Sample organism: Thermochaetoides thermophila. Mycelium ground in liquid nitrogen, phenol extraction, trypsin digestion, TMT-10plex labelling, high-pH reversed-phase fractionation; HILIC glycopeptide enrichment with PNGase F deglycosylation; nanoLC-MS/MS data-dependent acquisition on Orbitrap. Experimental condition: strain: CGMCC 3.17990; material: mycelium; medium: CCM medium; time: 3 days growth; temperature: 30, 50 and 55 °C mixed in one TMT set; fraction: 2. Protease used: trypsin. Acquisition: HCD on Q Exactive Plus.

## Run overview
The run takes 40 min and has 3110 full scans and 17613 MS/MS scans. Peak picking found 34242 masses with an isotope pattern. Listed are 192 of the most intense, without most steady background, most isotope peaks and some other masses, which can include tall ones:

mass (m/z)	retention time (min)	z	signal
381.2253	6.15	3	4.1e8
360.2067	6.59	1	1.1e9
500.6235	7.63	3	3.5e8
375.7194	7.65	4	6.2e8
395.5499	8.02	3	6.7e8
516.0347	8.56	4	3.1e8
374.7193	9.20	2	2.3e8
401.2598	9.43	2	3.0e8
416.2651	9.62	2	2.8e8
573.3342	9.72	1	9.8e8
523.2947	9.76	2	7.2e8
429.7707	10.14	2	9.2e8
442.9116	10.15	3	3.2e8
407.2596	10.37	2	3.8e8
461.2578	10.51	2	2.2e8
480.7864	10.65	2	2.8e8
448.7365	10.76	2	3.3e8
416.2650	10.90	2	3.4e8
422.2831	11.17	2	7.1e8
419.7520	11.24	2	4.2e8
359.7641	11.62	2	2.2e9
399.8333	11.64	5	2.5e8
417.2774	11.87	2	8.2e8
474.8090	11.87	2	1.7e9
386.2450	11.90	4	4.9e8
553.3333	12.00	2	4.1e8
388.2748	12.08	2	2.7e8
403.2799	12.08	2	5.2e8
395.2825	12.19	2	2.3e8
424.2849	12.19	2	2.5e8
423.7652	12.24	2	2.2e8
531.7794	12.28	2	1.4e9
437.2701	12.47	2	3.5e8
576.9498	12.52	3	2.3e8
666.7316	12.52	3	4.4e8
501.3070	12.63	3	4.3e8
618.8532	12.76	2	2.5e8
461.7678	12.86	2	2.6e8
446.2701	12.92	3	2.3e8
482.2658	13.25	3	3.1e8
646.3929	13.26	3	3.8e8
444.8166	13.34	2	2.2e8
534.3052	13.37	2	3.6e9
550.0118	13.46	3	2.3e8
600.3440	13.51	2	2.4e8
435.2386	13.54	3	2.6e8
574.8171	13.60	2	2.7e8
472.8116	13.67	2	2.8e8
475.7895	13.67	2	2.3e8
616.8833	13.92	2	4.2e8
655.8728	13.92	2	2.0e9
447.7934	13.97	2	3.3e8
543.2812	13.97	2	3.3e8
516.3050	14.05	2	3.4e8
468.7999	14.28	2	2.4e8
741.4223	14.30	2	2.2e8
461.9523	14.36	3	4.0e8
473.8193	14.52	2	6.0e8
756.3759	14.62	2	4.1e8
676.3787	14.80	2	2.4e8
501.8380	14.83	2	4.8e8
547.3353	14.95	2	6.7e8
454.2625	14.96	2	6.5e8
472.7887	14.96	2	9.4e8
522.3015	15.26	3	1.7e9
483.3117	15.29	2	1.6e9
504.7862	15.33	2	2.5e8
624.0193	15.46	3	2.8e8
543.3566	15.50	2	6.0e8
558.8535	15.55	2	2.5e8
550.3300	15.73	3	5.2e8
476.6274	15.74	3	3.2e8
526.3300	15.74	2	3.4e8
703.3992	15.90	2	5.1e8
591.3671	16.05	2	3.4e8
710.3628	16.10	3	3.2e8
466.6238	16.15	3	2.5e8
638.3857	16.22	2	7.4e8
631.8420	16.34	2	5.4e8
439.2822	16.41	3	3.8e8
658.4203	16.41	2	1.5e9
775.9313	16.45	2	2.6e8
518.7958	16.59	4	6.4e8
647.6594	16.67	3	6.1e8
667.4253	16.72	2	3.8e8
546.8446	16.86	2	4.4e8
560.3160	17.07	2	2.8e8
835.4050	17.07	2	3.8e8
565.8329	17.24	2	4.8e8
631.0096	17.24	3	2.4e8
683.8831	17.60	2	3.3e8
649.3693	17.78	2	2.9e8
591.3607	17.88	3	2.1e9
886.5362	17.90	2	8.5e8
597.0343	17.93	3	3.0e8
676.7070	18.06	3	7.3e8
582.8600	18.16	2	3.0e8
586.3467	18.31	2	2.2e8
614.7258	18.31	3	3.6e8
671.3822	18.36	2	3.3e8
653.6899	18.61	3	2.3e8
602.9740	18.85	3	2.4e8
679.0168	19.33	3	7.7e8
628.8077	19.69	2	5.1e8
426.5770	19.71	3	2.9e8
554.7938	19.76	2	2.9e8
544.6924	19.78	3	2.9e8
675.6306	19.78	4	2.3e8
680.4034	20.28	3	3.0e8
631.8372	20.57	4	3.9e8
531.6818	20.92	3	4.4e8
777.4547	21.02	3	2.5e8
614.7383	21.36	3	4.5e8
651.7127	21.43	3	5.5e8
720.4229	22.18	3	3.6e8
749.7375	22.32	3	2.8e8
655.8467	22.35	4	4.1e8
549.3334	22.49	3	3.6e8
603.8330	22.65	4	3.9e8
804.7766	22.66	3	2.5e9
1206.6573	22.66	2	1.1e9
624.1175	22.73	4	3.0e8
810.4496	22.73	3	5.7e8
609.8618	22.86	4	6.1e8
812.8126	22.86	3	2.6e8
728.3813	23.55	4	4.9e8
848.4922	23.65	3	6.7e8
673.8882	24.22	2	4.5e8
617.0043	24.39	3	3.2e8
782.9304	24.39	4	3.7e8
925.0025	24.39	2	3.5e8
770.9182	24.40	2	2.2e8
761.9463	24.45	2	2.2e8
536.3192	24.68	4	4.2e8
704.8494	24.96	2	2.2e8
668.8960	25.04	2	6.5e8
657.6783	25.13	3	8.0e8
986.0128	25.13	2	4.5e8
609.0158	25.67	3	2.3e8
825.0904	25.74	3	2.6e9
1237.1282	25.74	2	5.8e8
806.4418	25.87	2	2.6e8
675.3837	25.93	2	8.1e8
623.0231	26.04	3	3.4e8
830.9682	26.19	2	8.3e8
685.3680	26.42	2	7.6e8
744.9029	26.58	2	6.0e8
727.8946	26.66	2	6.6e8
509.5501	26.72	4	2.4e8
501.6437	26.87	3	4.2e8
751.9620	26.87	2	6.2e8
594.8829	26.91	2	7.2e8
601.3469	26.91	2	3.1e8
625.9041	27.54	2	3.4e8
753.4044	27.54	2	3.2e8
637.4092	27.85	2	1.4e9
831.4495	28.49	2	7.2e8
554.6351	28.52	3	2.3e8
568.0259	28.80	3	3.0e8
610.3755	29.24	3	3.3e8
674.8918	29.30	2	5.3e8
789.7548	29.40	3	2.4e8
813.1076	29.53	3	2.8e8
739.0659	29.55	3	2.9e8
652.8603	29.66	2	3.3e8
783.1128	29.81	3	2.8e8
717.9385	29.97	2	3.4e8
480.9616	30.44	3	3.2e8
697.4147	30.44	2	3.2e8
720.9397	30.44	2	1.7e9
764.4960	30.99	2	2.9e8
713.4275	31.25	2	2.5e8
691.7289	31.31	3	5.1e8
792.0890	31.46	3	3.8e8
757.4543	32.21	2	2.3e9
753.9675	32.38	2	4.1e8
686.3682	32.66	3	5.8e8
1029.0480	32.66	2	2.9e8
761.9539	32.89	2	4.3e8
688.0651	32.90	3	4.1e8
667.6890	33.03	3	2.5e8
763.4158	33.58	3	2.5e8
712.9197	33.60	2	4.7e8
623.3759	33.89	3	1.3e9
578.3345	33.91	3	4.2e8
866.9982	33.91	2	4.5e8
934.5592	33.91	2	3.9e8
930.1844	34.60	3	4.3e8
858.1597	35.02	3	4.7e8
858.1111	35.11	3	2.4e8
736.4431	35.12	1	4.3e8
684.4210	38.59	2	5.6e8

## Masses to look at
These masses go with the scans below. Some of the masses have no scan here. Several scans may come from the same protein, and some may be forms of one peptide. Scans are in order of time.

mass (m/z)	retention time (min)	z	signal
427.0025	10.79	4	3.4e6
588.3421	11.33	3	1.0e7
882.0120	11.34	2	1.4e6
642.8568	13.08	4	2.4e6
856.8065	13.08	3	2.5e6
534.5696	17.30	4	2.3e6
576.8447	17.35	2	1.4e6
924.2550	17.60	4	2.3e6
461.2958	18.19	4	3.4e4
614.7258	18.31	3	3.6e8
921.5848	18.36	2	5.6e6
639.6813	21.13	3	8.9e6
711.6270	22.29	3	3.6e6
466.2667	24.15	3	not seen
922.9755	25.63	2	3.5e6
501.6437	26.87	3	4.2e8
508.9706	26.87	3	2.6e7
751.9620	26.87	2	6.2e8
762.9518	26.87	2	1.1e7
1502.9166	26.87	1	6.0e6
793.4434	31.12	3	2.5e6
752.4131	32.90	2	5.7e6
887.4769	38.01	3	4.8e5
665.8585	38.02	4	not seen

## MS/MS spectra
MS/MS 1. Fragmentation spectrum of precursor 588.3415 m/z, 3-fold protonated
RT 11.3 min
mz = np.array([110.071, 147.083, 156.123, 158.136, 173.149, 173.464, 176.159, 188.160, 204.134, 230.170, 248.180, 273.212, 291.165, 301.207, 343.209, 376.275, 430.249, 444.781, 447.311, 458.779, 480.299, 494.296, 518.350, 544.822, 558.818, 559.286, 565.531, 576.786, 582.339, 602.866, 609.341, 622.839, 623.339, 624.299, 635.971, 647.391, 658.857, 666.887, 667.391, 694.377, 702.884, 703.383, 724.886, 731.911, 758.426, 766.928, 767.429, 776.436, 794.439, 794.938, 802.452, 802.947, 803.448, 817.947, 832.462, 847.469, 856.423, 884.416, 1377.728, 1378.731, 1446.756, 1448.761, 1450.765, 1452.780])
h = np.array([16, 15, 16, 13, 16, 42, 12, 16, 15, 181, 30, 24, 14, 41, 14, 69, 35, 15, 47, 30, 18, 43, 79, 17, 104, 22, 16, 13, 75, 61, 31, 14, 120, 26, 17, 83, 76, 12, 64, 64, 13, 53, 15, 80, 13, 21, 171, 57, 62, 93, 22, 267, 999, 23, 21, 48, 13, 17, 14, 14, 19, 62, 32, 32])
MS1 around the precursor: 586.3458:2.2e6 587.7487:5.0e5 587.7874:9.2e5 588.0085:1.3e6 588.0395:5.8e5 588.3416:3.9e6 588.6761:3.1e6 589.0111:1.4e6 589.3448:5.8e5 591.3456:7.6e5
Rank 1: (+229.16)-AEEK(+229.16)AEEAAK(+229.16)
ID confidence: confident
Annotation: 230.170 whole tag, 273.212 a1, 301.207 b1, 376.275 y1, 430.249 b2, 447.311 y2, 458.779 b4++, 494.296 b5++, 518.350 y3, 558.818 b6++, 559.286 b3, 582.339 precursor-H2O+++, 602.866 y7++, 623.339 b7++, 647.391 y4, 658.857 b8++, 667.391 y8++, 694.377 b9++, 731.911 y9++, 758.426 y5-H2O, 776.436 y5, 847.469 y6

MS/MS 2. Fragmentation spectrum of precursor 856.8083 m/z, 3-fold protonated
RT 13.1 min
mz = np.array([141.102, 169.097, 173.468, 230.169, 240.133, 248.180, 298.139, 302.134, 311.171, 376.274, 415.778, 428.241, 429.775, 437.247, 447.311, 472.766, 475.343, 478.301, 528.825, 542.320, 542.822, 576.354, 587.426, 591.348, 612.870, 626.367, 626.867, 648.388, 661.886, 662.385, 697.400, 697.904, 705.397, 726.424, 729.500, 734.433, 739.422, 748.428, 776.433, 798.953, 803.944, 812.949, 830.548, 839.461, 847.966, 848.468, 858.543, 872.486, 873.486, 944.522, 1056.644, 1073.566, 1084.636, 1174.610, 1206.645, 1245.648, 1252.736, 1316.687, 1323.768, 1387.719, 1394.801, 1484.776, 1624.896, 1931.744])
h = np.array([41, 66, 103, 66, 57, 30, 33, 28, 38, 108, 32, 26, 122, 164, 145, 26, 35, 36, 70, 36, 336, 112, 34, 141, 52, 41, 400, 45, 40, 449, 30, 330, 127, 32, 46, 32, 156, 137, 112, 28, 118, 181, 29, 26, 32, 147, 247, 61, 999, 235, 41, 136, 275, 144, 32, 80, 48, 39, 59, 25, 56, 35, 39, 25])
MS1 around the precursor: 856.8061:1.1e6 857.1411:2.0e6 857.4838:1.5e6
Rank 1: (+229.16)-K(+229.16)AAEPEPAAATEAPAEEAK(+229.16)
ID confidence: confident
Annotation: 141.102 internal PA-CO, 169.097 internal PA, 230.169 whole tag, 240.133 internal PAA, 298.139 internal AEP, 302.134 internal ATE, 311.171 internal PAAA, 376.274 y1, 428.241 y6-H2O++, 429.775 b4++, 437.247 y6++, 447.311 y2, 472.766 y7++, 478.301 b5++, 542.822 b6++, 576.354 y3, 587.426 b1, 591.348 b7++, 626.867 b8++, 662.385 b9++, 697.904 b10++, 705.397 y4, 729.500 b3, 739.422 b11-H2O++, 748.428 b11++, 776.433 y5, 803.944 b12-H2O++, 812.949 b12++, 830.548 a4, 839.461 b13-H2O++, 848.468 b13++, 858.543 b4, 873.486 y6, 944.522 y7, 1056.644 a6, 1073.566 y8, 1084.636 b6, 1174.610 y9, 1245.648 y10, 1252.736 b8, 1316.687 y11, 1323.768 b9, 1387.719 y12, 1394.801 b10, 1484.776 y13, 1624.896 b12

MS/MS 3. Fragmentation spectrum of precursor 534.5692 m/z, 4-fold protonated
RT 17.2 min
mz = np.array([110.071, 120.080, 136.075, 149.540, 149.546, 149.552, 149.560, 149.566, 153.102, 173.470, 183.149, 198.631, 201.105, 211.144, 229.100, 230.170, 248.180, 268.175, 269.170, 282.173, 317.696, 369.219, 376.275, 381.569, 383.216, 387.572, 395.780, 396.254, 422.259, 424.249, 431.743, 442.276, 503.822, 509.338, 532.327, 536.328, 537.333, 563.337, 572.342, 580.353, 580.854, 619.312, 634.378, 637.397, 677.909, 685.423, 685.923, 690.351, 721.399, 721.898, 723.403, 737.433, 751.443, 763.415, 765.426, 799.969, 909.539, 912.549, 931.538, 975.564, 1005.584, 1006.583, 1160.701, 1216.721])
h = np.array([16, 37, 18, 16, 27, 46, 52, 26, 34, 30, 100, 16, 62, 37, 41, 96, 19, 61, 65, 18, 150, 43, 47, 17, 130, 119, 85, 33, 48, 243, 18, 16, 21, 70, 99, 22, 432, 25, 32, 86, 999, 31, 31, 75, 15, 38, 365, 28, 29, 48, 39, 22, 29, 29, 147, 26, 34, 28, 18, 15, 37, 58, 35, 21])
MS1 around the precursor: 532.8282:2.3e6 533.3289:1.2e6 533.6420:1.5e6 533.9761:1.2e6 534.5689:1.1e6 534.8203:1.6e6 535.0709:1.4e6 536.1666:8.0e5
Rank 1: (+229.16)-GHIPMPLPGTD(+57.02)K(+229.16)K(+229.16)
ID confidence: leaning
Annotation: 110.071 imm(H), 183.149 internal IP-CO, 201.105 internal PM-CO, 211.144 internal IP, 229.100 internal PM, 230.170 whole tag, 269.170 b3++, 317.696 b4++, 376.275 y1, 383.216 b5++, 387.572 y6+++, 396.254 a2, 424.249 b2, 431.743 b6++, 503.822 y4++, 509.338 a3, 532.327 y5++, 537.333 b3, 572.342 y6-NH3++, 580.854 y6++, 637.397 y7++, 685.923 y8++, 737.433 a5, 751.443 y9++, 765.426 b5, 799.969 y10++, 975.564 b7, 1160.701 y6

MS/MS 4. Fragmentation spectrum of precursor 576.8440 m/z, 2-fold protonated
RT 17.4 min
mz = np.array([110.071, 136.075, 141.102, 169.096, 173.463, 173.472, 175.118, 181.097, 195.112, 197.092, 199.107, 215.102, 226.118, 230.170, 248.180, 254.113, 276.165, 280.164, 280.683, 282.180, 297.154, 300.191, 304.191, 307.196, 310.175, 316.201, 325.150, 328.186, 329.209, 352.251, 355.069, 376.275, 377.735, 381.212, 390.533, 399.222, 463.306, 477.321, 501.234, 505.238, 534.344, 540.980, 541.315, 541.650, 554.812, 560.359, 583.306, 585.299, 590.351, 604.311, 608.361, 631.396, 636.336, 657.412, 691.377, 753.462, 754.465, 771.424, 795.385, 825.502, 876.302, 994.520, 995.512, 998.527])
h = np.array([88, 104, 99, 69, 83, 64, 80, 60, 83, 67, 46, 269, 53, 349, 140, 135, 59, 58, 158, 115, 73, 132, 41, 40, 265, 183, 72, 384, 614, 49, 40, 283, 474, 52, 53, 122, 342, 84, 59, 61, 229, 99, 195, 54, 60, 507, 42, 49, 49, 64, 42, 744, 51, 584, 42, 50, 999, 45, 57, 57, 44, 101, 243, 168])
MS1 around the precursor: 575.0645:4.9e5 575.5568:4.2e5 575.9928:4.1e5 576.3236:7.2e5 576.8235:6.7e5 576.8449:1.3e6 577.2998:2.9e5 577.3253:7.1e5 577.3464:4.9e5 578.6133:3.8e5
Rank 1: (+42.01)-ATLAPPPSK(+229.16)
ID confidence: confident
Annotation: 141.102 internal AP-CO, 169.096 internal AP, 195.112 internal PP, 197.092 b2-H2O, 215.102 b2, 230.170 whole tag, 282.180 internal LAP, 300.191 a3, 310.175 b3-H2O, 328.186 b3, 329.209 y4++, 376.275 y1, 377.735 y5++, 381.212 b4-H2O, 399.222 b4, 463.306 y2, 560.359 y3, 657.412 y4, 754.465 y5, 825.502 y6

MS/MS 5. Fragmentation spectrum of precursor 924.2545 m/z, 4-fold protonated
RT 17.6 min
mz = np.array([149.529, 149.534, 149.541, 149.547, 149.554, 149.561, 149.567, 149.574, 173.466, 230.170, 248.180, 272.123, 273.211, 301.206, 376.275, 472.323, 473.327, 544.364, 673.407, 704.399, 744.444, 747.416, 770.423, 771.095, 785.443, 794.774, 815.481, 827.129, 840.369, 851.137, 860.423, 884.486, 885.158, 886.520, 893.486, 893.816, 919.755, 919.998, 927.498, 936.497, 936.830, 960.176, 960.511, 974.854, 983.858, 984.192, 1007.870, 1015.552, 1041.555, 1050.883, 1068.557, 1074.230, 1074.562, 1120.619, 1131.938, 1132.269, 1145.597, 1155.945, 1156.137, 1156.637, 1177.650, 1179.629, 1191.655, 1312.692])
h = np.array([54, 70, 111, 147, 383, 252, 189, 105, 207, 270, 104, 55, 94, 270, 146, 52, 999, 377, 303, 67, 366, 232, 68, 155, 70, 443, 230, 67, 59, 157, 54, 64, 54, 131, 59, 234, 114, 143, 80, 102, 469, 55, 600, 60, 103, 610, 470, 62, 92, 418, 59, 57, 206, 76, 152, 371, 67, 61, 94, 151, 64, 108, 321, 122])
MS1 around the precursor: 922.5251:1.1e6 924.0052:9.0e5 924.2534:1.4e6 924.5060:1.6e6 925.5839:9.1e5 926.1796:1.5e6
Rank 1: (+229.16)-APATEAPAEEAK(+229.16)K(+229.16)EEAAPAEEAAAEAPK(+229.16)
ID confidence: confident
Annotation: 230.170 whole tag, 272.123 internal EAA, 273.211 a1, 301.206 b1, 376.275 y1, 473.327 y2, 544.364 y3, 673.407 y4, 704.399 b14+++, 744.444 y5, 747.416 b15+++, 770.423 b6, 771.095 b16+++, 794.774 b17+++, 815.481 y6, 827.129 b18+++, 886.520 y7, 893.816 b20+++, 919.755 precursor-H2O++++, 919.998 precursor-NH3++++, 936.830 b21+++, 960.511 b22+++, 984.192 b23+++, 1007.870 b24+++, 1015.552 y8, 1050.883 b25+++, 1074.562 b26+++, 1120.619 b15++, 1131.938 y27+++, 1132.269 y27+++ 13C, 1156.137 b16++, 1156.637 b16++ 13C, 1191.655 b17++, 1312.692 y11

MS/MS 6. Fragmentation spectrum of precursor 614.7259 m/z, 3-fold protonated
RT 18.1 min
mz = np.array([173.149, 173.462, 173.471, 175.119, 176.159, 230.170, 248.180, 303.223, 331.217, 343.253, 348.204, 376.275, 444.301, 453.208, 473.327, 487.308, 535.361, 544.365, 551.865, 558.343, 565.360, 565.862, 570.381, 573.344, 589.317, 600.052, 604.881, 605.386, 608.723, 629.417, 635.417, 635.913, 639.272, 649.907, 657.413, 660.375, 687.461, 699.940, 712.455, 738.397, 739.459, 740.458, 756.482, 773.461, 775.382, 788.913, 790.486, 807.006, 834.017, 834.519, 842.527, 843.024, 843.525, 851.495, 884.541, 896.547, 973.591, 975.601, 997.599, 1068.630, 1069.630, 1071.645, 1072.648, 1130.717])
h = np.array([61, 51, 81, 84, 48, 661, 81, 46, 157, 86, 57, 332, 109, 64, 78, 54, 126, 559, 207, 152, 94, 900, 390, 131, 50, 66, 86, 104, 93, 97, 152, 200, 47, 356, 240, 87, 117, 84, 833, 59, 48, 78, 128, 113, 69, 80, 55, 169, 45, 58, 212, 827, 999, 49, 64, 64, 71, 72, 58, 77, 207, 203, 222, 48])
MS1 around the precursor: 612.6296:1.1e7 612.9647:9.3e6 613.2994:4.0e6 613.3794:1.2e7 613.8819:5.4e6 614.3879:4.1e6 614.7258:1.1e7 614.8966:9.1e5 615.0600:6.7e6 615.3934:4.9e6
Rank 1: (+229.16)-TLESLK(+229.16)PAPAK(+229.16)
ID confidence: confident
Annotation: 230.170 whole tag, 303.223 a1, 331.217 b1, 376.275 y1, 444.301 b2, 535.361 y6++, 544.365 y3, 565.862 b6++, 573.344 b3, 605.386 b7-H2O++, 608.723 precursor-H2O+++, 635.417 y8++, 635.913 y8++ 13C, 649.907 b8++, 660.375 b4, 699.940 y9++, 712.455 y5, 756.482 y10++, 773.461 b5, 1130.717 b6
Apparently also in the isolation window: (+229.16)-LTNVPPK(+229.16) (2+, m/z 613.90): 473.327 y2, 558.343 b3, 570.381 y3, 657.413 b4, 884.541 y6

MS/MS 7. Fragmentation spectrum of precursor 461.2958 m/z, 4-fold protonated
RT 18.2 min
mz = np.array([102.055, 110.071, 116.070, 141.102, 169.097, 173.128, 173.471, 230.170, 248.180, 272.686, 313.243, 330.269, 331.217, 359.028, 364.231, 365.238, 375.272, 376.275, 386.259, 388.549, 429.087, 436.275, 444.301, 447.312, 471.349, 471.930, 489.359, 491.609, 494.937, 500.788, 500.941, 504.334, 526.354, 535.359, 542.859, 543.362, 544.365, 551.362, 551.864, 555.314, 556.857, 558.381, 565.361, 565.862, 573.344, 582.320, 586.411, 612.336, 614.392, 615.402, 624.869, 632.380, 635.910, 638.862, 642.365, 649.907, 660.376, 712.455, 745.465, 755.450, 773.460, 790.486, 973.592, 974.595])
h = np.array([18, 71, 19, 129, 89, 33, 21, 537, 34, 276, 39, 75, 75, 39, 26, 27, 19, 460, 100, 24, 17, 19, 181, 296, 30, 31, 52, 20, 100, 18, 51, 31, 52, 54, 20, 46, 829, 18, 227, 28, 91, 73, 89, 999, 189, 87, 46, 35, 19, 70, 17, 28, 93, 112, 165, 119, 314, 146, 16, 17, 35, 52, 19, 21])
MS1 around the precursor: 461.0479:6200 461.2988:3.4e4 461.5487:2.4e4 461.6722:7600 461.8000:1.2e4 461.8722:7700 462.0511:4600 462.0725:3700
The same neutral mass as scan 6, at another charge and at about the same time. The peaks in common include that scan's b4, b5, b6++, b8++, y1, y3, y5 and y6++.
Rank 1: (+229.16)-TLESLK(+229.16)PAPAK(+229.16)
ID confidence: confident
Annotation: 102.055 imm(E), 141.102 internal PA-CO, 169.097 internal PA, 230.170 whole tag, 272.686 y3++, 331.217 b1, 376.275 y1, 444.301 b2, 447.312 y2, 471.349 internal LK(+229.16), 526.354 y3-H2O, 535.359 y6++, 544.365 y3, 556.857 b6-H2O++, 558.381 internal SLK(+229.16), 565.862 b6++, 573.344 b3, 614.392 b7++, 615.402 y4, 632.380 a4, 642.365 b4-H2O, 649.907 b8++, 660.376 b4, 712.455 y5, 745.465 a5, 755.450 b5-H2O, 773.460 b5

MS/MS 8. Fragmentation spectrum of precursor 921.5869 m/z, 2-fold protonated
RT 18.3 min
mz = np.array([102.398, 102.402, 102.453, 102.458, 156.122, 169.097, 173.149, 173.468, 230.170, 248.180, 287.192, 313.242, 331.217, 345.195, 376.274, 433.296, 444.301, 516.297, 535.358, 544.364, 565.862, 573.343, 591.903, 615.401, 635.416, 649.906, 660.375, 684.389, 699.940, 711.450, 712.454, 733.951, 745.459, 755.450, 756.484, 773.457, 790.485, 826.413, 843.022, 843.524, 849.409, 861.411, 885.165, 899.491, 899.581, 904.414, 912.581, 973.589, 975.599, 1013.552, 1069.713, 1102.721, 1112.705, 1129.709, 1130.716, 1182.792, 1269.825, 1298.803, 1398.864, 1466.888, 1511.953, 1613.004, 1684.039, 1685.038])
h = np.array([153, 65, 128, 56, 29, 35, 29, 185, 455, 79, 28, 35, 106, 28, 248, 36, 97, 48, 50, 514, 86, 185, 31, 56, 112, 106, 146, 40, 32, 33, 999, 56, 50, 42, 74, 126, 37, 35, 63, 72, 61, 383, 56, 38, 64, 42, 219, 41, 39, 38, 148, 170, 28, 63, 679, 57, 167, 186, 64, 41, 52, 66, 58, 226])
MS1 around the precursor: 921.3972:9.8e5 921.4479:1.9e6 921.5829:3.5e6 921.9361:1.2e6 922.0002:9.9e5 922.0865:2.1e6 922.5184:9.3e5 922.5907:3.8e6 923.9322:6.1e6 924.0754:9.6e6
The same neutral mass as scan 6, at another charge and at about the same time. Shared peaks include scan 6's b8++, y1, y3, y5, y6++, y8++, y9++ and y10++.
Rank 1: (+229.16)-TLESLK(+229.16)PAPAK(+229.16)
ID confidence: confident
Annotation: 169.097 internal PA, 230.170 whole tag, 331.217 b1, 376.274 y1, 444.301 b2, 535.358 y6++, 544.364 y3, 565.862 b6++, 573.343 b3, 591.903 y7++, 615.401 y4, 635.416 y8++, 649.906 b8++, 660.375 b4, 699.940 y9++, 712.454 y5, 733.951 b10++, 745.459 a5, 755.450 b5-H2O, 756.484 y10++, 773.457 b5, 912.581 precursor-H2O++, 1069.713 y6, 1102.721 a6, 1112.705 b6-H2O, 1130.716 b6, 1182.792 y7, 1269.825 y8, 1298.803 b8, 1398.864 y9, 1466.888 b10, 1511.953 y10

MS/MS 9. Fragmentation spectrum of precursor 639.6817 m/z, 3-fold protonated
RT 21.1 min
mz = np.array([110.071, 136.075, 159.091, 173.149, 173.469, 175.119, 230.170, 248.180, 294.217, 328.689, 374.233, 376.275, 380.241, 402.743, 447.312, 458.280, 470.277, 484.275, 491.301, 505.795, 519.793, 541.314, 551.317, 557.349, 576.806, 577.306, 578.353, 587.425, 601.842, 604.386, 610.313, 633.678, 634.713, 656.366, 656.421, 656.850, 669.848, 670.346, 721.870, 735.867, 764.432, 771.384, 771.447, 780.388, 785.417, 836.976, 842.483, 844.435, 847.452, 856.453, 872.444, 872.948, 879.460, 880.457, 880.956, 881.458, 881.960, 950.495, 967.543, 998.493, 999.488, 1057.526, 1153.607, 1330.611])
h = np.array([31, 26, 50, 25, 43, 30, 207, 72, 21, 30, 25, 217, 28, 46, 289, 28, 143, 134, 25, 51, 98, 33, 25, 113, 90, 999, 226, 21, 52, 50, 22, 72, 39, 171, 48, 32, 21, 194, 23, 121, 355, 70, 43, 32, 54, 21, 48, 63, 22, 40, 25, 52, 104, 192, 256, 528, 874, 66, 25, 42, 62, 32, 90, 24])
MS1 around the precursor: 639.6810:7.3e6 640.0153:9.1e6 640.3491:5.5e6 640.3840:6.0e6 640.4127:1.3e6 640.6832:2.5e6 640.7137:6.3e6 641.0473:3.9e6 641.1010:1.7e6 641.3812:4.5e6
Rank 1: (+229.16)-K(+229.16)C(+57.02)GYADWMAK(+229.16)
ID confidence: confident
Annotation: 136.075 imm(Y), 159.091 imm(W), 230.170 whole tag, 294.217 b1++, 374.233 b2++, 376.275 y1, 402.743 b3++, 447.312 y2, 484.275 b4++, 519.793 b5++, 577.306 b6++, 578.353 y3, 587.425 b1, 633.678 precursor-H2O+++, 670.346 b7++, 735.867 b8++, 764.432 y4, 771.384 b9++, 879.460 y5, 950.495 y6, 967.543 b4, 1153.607 b6, 1330.611 y9

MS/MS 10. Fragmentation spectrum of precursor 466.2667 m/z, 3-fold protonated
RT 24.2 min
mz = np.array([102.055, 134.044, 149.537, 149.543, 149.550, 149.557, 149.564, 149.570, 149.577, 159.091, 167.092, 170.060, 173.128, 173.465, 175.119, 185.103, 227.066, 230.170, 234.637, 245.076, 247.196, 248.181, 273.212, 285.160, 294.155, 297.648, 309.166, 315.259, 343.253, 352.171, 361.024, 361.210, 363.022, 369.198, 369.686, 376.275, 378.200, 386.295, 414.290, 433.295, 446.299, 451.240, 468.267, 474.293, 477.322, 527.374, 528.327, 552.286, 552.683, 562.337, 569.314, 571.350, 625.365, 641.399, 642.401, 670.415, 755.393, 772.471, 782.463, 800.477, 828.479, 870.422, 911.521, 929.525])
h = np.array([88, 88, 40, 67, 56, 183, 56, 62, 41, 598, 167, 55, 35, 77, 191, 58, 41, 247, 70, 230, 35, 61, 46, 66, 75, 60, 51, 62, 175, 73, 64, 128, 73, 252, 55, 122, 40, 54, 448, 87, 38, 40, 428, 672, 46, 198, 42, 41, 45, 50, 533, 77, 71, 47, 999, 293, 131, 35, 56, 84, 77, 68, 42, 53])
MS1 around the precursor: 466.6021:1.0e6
Rank 1: (+229.16)-LALDWTVH(+57.02)R
ID confidence: fairly confident
Annotation: 159.091 imm(W), 175.119 y1, 185.103 y2++, 230.170 whole tag, 234.637 y3++, 285.160 y4++, 294.155 internal VH(+57.02), 315.259 a1, 343.253 b1, 352.171 y2-NH3, 369.198 y2, 369.686 y5-NH3++, 378.200 y5++, 386.295 a2, 414.290 b2, 451.240 y3-NH3, 468.267 y3, 527.374 b3, 552.286 y4-NH3, 569.314 y4, 642.401 b4, 755.393 y5, 828.479 b5, 870.422 y6, 911.521 b6-H2O, 929.525 b6

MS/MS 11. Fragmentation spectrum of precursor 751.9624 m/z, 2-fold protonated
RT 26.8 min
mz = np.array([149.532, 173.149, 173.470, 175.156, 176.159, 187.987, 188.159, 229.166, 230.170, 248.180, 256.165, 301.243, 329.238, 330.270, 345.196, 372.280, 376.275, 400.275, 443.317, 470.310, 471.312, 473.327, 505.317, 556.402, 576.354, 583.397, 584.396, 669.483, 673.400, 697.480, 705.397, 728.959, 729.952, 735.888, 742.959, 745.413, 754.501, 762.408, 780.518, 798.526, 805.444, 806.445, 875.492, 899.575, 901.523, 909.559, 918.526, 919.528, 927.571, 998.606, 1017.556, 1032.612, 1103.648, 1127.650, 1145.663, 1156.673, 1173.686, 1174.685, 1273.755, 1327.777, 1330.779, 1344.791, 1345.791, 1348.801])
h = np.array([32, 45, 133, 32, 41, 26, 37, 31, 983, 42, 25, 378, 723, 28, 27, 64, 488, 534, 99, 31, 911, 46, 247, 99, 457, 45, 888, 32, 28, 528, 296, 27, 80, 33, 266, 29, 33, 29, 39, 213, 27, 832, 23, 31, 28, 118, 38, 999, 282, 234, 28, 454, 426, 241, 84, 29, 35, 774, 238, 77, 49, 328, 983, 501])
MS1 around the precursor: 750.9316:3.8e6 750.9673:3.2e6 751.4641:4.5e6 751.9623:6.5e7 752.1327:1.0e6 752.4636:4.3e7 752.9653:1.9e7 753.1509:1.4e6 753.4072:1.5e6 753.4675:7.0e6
Rank 1: (+229.16)-VAAILTEAEK(+229.16)
ID confidence: confident
Annotation: 230.170 whole tag, 256.165 internal AAI, 301.243 a1, 329.238 b1, 372.280 a2, 376.275 y1, 400.275 b2, 443.317 a3, 471.312 b3, 505.317 y2, 556.402 a4, 576.354 y3, 584.396 b4, 669.483 a5, 697.480 b5, 705.397 y4, 742.959 precursor-H2O++, 780.518 b6-H2O, 798.526 b6, 806.445 y5, 899.575 a7, 901.523 y6-H2O, 909.559 b7-H2O, 919.528 y6, 927.571 b7, 998.606 b8, 1032.612 y7, 1103.648 y8, 1127.650 b9, 1156.673 y9-H2O, 1174.685 y9

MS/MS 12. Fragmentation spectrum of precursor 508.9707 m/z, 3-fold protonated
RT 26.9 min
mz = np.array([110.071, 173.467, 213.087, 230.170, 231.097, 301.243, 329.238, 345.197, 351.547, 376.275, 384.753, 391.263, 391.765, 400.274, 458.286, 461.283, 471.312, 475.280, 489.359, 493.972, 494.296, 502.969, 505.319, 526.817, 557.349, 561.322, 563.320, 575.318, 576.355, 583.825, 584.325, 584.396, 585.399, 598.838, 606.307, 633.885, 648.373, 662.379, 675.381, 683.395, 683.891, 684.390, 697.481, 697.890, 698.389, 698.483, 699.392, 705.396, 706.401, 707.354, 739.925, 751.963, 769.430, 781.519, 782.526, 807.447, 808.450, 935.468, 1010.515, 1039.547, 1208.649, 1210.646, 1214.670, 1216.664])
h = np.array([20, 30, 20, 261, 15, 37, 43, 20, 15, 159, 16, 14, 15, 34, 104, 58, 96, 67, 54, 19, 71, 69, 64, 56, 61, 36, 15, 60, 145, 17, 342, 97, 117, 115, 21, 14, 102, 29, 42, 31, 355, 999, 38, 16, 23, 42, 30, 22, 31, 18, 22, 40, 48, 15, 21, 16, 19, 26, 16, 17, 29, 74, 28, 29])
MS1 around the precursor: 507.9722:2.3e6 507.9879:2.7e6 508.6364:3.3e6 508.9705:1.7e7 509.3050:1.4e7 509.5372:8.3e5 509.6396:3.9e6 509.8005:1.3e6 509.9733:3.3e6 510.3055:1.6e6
Compared with scan 11, this peptide measures about 21.98 Da heavier. Recurring here: that scan's b1, b2, b3, b4, b5, y1, y2 and y3.
Rank 1: (+229.16)-VAAILTEAEK(+229.16) plus a sodium ion in place of a proton (+21.982 Da), site not determined
ID confidence: fairly confident
Annotation: 230.170 whole tag, 301.243 a1, 329.238 b1, 376.275 y1, 400.274 b2, 471.312 b3, 502.969 precursor-H2O+++, 505.319 y2, 563.320 y8++, 576.355 y3, 584.396 b4, 598.838 y9++, 697.481 b5

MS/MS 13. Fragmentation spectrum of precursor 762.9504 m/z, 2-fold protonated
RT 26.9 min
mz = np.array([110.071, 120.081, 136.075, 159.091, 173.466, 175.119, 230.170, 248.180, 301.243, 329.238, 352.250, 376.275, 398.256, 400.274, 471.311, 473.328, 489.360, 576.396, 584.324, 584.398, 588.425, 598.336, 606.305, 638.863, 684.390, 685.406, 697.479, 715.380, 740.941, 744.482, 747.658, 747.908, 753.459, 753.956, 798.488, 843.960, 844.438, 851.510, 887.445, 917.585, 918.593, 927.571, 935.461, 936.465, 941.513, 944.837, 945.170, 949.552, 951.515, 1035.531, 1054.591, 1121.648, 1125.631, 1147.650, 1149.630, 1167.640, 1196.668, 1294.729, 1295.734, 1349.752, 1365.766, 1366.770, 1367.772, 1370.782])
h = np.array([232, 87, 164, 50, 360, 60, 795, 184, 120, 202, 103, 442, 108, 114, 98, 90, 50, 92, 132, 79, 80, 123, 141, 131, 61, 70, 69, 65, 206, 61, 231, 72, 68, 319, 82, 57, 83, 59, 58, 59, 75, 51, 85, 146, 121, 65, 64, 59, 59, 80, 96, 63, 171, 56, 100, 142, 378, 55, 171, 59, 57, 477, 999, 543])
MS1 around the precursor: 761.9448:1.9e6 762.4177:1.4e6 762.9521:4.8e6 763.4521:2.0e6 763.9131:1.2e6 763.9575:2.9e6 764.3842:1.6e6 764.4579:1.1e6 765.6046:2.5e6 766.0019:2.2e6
The same neutral mass as scan 12, at another charge and at about the same time. A modification may sit on another residue here, which would move the fragments between the two sites. Recurring here: scan 12's b1, b2, b3, b4, b5 and y1.
Rank 1: (+229.16)-VAAILTEAEK(+229.16) with a sodium ion in place of a proton (+21.982 Da) (unlocalised)
ID confidence: fairly confident
Annotation: 230.170 whole tag, 301.243 a1, 329.238 b1, 376.275 y1, 400.274 b2, 471.311 b3, 584.398 b4, 598.336 y3, 697.479 b5, 927.571 b7, 941.513 y6, 1054.591 y7, 1125.631 y8, 1149.630 b9, 1196.668 y9

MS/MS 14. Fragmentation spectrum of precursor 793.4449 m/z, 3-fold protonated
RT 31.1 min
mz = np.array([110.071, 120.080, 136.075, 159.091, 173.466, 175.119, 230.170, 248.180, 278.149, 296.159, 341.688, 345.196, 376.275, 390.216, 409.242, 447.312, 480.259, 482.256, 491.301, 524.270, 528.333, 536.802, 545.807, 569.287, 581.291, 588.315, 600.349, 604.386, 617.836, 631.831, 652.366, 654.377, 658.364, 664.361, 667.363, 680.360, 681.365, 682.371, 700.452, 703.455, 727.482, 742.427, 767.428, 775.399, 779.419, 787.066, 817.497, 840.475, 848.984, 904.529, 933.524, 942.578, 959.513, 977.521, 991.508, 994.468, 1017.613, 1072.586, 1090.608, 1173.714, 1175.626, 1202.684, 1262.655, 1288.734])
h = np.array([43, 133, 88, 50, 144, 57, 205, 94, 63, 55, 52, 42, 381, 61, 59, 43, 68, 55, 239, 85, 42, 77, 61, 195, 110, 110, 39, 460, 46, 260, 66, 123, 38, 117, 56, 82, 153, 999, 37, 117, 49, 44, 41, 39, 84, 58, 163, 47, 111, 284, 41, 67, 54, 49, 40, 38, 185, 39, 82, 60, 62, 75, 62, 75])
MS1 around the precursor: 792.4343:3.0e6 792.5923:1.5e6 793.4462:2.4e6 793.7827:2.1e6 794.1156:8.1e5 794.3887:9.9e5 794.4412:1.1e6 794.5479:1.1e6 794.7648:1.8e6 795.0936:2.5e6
Rank 1: (+229.16)-DHSLPPTLN(+0.98)GVLSNVIDK(+229.16)
ID confidence: confident
Annotation: 110.071 imm(H), 230.170 whole tag, 278.149 internal PPT-H2O, 296.159 internal PPT, 341.688 b4++, 345.196 b1, 376.275 y1, 390.216 b5++, 409.242 internal LPPT, 480.259 b7-H2O++, 482.256 b2, 491.301 y2, 524.270 internal PPTLN(+0.98), 536.802 b8-H2O++, 545.807 b8++, 569.287 b3, 581.291 internal PPTLN(+0.98)G, 604.386 y3, 631.831 b10++, 654.377 a4, 664.361 b4-H2O, 681.365 b11++, 682.371 b4, 703.455 y4, 779.419 b5, 817.497 y5, 840.475 y14-NH3++, 848.984 y14++, 904.529 y6, 959.513 b7-H2O, 977.521 b7, 1017.613 y7, 1090.608 b8, 1262.655 b10, 1288.734 y10

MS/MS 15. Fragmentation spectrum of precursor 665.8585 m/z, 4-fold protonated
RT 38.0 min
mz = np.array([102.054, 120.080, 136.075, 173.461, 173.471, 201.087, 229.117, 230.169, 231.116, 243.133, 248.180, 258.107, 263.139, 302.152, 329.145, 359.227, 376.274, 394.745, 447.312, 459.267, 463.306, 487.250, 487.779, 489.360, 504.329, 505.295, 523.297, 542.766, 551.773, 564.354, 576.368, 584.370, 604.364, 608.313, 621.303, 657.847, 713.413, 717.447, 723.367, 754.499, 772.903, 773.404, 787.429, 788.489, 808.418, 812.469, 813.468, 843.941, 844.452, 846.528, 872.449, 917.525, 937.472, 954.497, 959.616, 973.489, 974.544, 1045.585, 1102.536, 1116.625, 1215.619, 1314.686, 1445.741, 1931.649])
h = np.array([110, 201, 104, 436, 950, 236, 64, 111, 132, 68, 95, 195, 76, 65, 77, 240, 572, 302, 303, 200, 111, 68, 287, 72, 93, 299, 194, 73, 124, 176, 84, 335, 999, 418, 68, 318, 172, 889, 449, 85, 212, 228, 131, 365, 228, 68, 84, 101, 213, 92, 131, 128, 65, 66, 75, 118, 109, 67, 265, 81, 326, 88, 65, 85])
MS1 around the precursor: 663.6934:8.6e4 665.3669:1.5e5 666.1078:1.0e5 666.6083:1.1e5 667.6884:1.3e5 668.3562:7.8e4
Rank 1: (+229.16)-AGFVIAEGAAVMVLEEMEHAK(+229.16)
ID confidence: confident
Annotation: 102.054 imm(E), 120.080 imm(F), 201.087 internal AE, 230.169 whole tag, 231.116 internal VM, 243.133 internal LE, 258.107 internal AEG, 302.152 internal AVM, 329.145 internal AEGA, 376.274 y1, 447.312 y2, 487.250 y6++, 505.295 b3, 542.766 y7-H2O++, 551.773 y7++, 576.368 a4, 584.370 y3, 604.364 b4, 608.313 y8++, 657.847 y9++, 713.413 y4, 717.447 b5, 723.367 y10++, 772.903 y11++, 773.404 y11++ 13C, 788.489 b6, 808.418 y12++, 843.941 y13++, 844.452 y5, 872.449 y14++, 917.525 b7, 973.489 y6, 974.544 b8, 1045.585 b9, 1102.536 y7, 1116.625 b10, 1215.619 y8, 1314.686 y9, 1445.741 y10

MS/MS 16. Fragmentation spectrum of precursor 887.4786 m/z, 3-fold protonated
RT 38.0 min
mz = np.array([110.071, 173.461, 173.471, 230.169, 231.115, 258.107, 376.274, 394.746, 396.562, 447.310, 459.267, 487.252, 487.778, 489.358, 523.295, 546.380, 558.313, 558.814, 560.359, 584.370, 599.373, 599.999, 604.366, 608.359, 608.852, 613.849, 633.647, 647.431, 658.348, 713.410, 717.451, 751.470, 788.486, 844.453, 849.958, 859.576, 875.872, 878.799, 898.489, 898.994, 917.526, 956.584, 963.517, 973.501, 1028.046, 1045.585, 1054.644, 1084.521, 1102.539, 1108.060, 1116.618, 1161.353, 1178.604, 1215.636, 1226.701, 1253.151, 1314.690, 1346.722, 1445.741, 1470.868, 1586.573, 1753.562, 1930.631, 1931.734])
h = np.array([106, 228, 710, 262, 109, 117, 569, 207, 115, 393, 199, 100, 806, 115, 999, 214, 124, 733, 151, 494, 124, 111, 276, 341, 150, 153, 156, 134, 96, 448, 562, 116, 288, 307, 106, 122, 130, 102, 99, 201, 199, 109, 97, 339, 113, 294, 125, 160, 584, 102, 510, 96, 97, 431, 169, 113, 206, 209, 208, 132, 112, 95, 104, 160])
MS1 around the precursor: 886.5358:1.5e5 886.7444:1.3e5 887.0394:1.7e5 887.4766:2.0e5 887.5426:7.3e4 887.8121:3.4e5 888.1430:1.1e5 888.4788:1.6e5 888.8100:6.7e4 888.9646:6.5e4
Same neutral mass as scan 15, in a different charge state and at about the same time. The peaks in common include that scan's y4, y5, y6, y6++, y7, y8, y9 and y10.
Rank 1: (+229.16)-AGFVIAEGAAVMVLEEMEHAK(+229.16)
ID confidence: confident
Annotation: 110.071 imm(H), 230.169 whole tag, 231.115 internal VM, 258.107 internal AEG, 376.274 y1, 447.310 y2, 487.252 y6++, 584.370 y3, 604.366 b4, 713.410 y4, 717.451 b5, 788.486 b6, 844.453 y5, 917.526 b7, 973.501 y6, 1045.585 b9, 1084.521 y7-H2O, 1102.539 y7, 1116.618 b10, 1215.636 y8, 1314.690 y9, 1346.722 b12, 1445.741 y10

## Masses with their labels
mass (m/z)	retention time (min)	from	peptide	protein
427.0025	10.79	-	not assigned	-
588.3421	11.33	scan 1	(+229.16)-AEEK(+229.16)AEEAAK(+229.16)	Meiotic expression up-regulated protein 6 PH domain-containing protein (G0SHV9)
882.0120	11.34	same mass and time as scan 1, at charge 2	(+229.16)-AEEK(+229.16)AEEAAK(+229.16)	Meiotic expression up-regulated protein 6 PH domain-containing protein (G0SHV9)
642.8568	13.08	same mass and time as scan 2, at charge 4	(+229.16)-K(+229.16)AAEPEPAAATEAPAEEAK(+229.16)	Meiotic expression up-regulated protein 6 PH domain-containing protein (G0SHV9)
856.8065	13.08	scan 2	(+229.16)-K(+229.16)AAEPEPAAATEAPAEEAK(+229.16)	Meiotic expression up-regulated protein 6 PH domain-containing protein (G0SHV9)
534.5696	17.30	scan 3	(+229.16)-GHIPMPLPGTD(+57.02)K(+229.16)K(+229.16) (uncertain)	Carboxypeptidase (G0SFE3), if the peptide is right
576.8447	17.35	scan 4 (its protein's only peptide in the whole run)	(+42.01)-ATLAPPPSK(+229.16)	CTHT_0055700 (rests on one peptide)
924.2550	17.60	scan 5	(+229.16)-APATEAPAEEAK(+229.16)K(+229.16)EEAAPAEEAAAEAPK(+229.16)	Meiotic expression up-regulated protein 6 PH domain-containing protein (G0SHV9)
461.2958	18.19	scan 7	(+229.16)-TLESLK(+229.16)PAPAK(+229.16)	Meiotic expression up-regulated protein 6 PH domain-containing protein (G0SHV9)
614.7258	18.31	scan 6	(+229.16)-TLESLK(+229.16)PAPAK(+229.16)	Meiotic expression up-regulated protein 6 PH domain-containing protein (G0SHV9)
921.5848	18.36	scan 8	(+229.16)-TLESLK(+229.16)PAPAK(+229.16)	Meiotic expression up-regulated protein 6 PH domain-containing protein (G0SHV9)
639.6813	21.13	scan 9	(+229.16)-K(+229.16)C(+57.02)GYADWMAK(+229.16)	Carboxypeptidase (G0SFE3)
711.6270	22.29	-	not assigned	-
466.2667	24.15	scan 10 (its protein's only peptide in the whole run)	(+229.16)-LALDWTVH(+57.02)R	NADH dehydrogenase [ubiquinone] 1 beta subcomplex subunit 9 (G0SAY0) (rests on one peptide)
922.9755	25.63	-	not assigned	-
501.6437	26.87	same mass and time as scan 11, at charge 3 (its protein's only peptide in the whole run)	(+229.16)-VAAILTEAEK(+229.16)	Profilin (G0S593) (rests on one peptide)
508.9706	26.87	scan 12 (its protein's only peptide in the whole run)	(+229.16)-VAAILTEAEK(+229.16) + a sodium ion in place of a proton (+21.982 Da) (site open)	Profilin (G0S593) (rests on one peptide)
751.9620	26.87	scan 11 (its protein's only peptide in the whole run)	(+229.16)-VAAILTEAEK(+229.16)	Profilin (G0S593) (rests on one peptide)
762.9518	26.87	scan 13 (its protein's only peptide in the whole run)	(+229.16)-VAAILTEAEK(+229.16) plus a sodium ion in place of a proton (+21.982 Da), site not determined	Profilin (G0S593) (rests on one peptide)
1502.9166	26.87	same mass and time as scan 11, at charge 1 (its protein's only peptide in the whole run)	(+229.16)-VAAILTEAEK(+229.16)	Profilin (G0S593) (rests on one peptide)
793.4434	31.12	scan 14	(+229.16)-DHSLPPTLN(+0.98)GVLSNVIDK(+229.16)	Carboxypeptidase (G0SFE3)
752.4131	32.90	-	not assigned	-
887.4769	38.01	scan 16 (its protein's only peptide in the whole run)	(+229.16)-AGFVIAEGAAVMVLEEMEHAK(+229.16)	3-oxoacyl-[acyl-carrier-protein] synthase (G0S5Q6) (rests on one peptide)
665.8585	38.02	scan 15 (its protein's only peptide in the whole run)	(+229.16)-AGFVIAEGAAVMVLEEMEHAK(+229.16)	3-oxoacyl-[acyl-carrier-protein] synthase (G0S5Q6) (rests on one peptide)

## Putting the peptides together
- Scans 1, 2, 5, 6, 7 and 8: 4 peptides of Meiotic expression up-regulated protein 6 PH domain-containing protein (CTHT_0073550, G0SHV9, Chaetomium thermophilum). These scans cover residues 217-227, 232-259, 307-325 and 513-522 of its 578 residues.
- Scans 9 and 14: 2 peptides of Carboxypeptidase (CTHT_0061740, G0SFE3, Chaetomium thermophilum). These scans cover residues 287-296 and 405-422 of its 578 residues. Scan 3 may belong here too.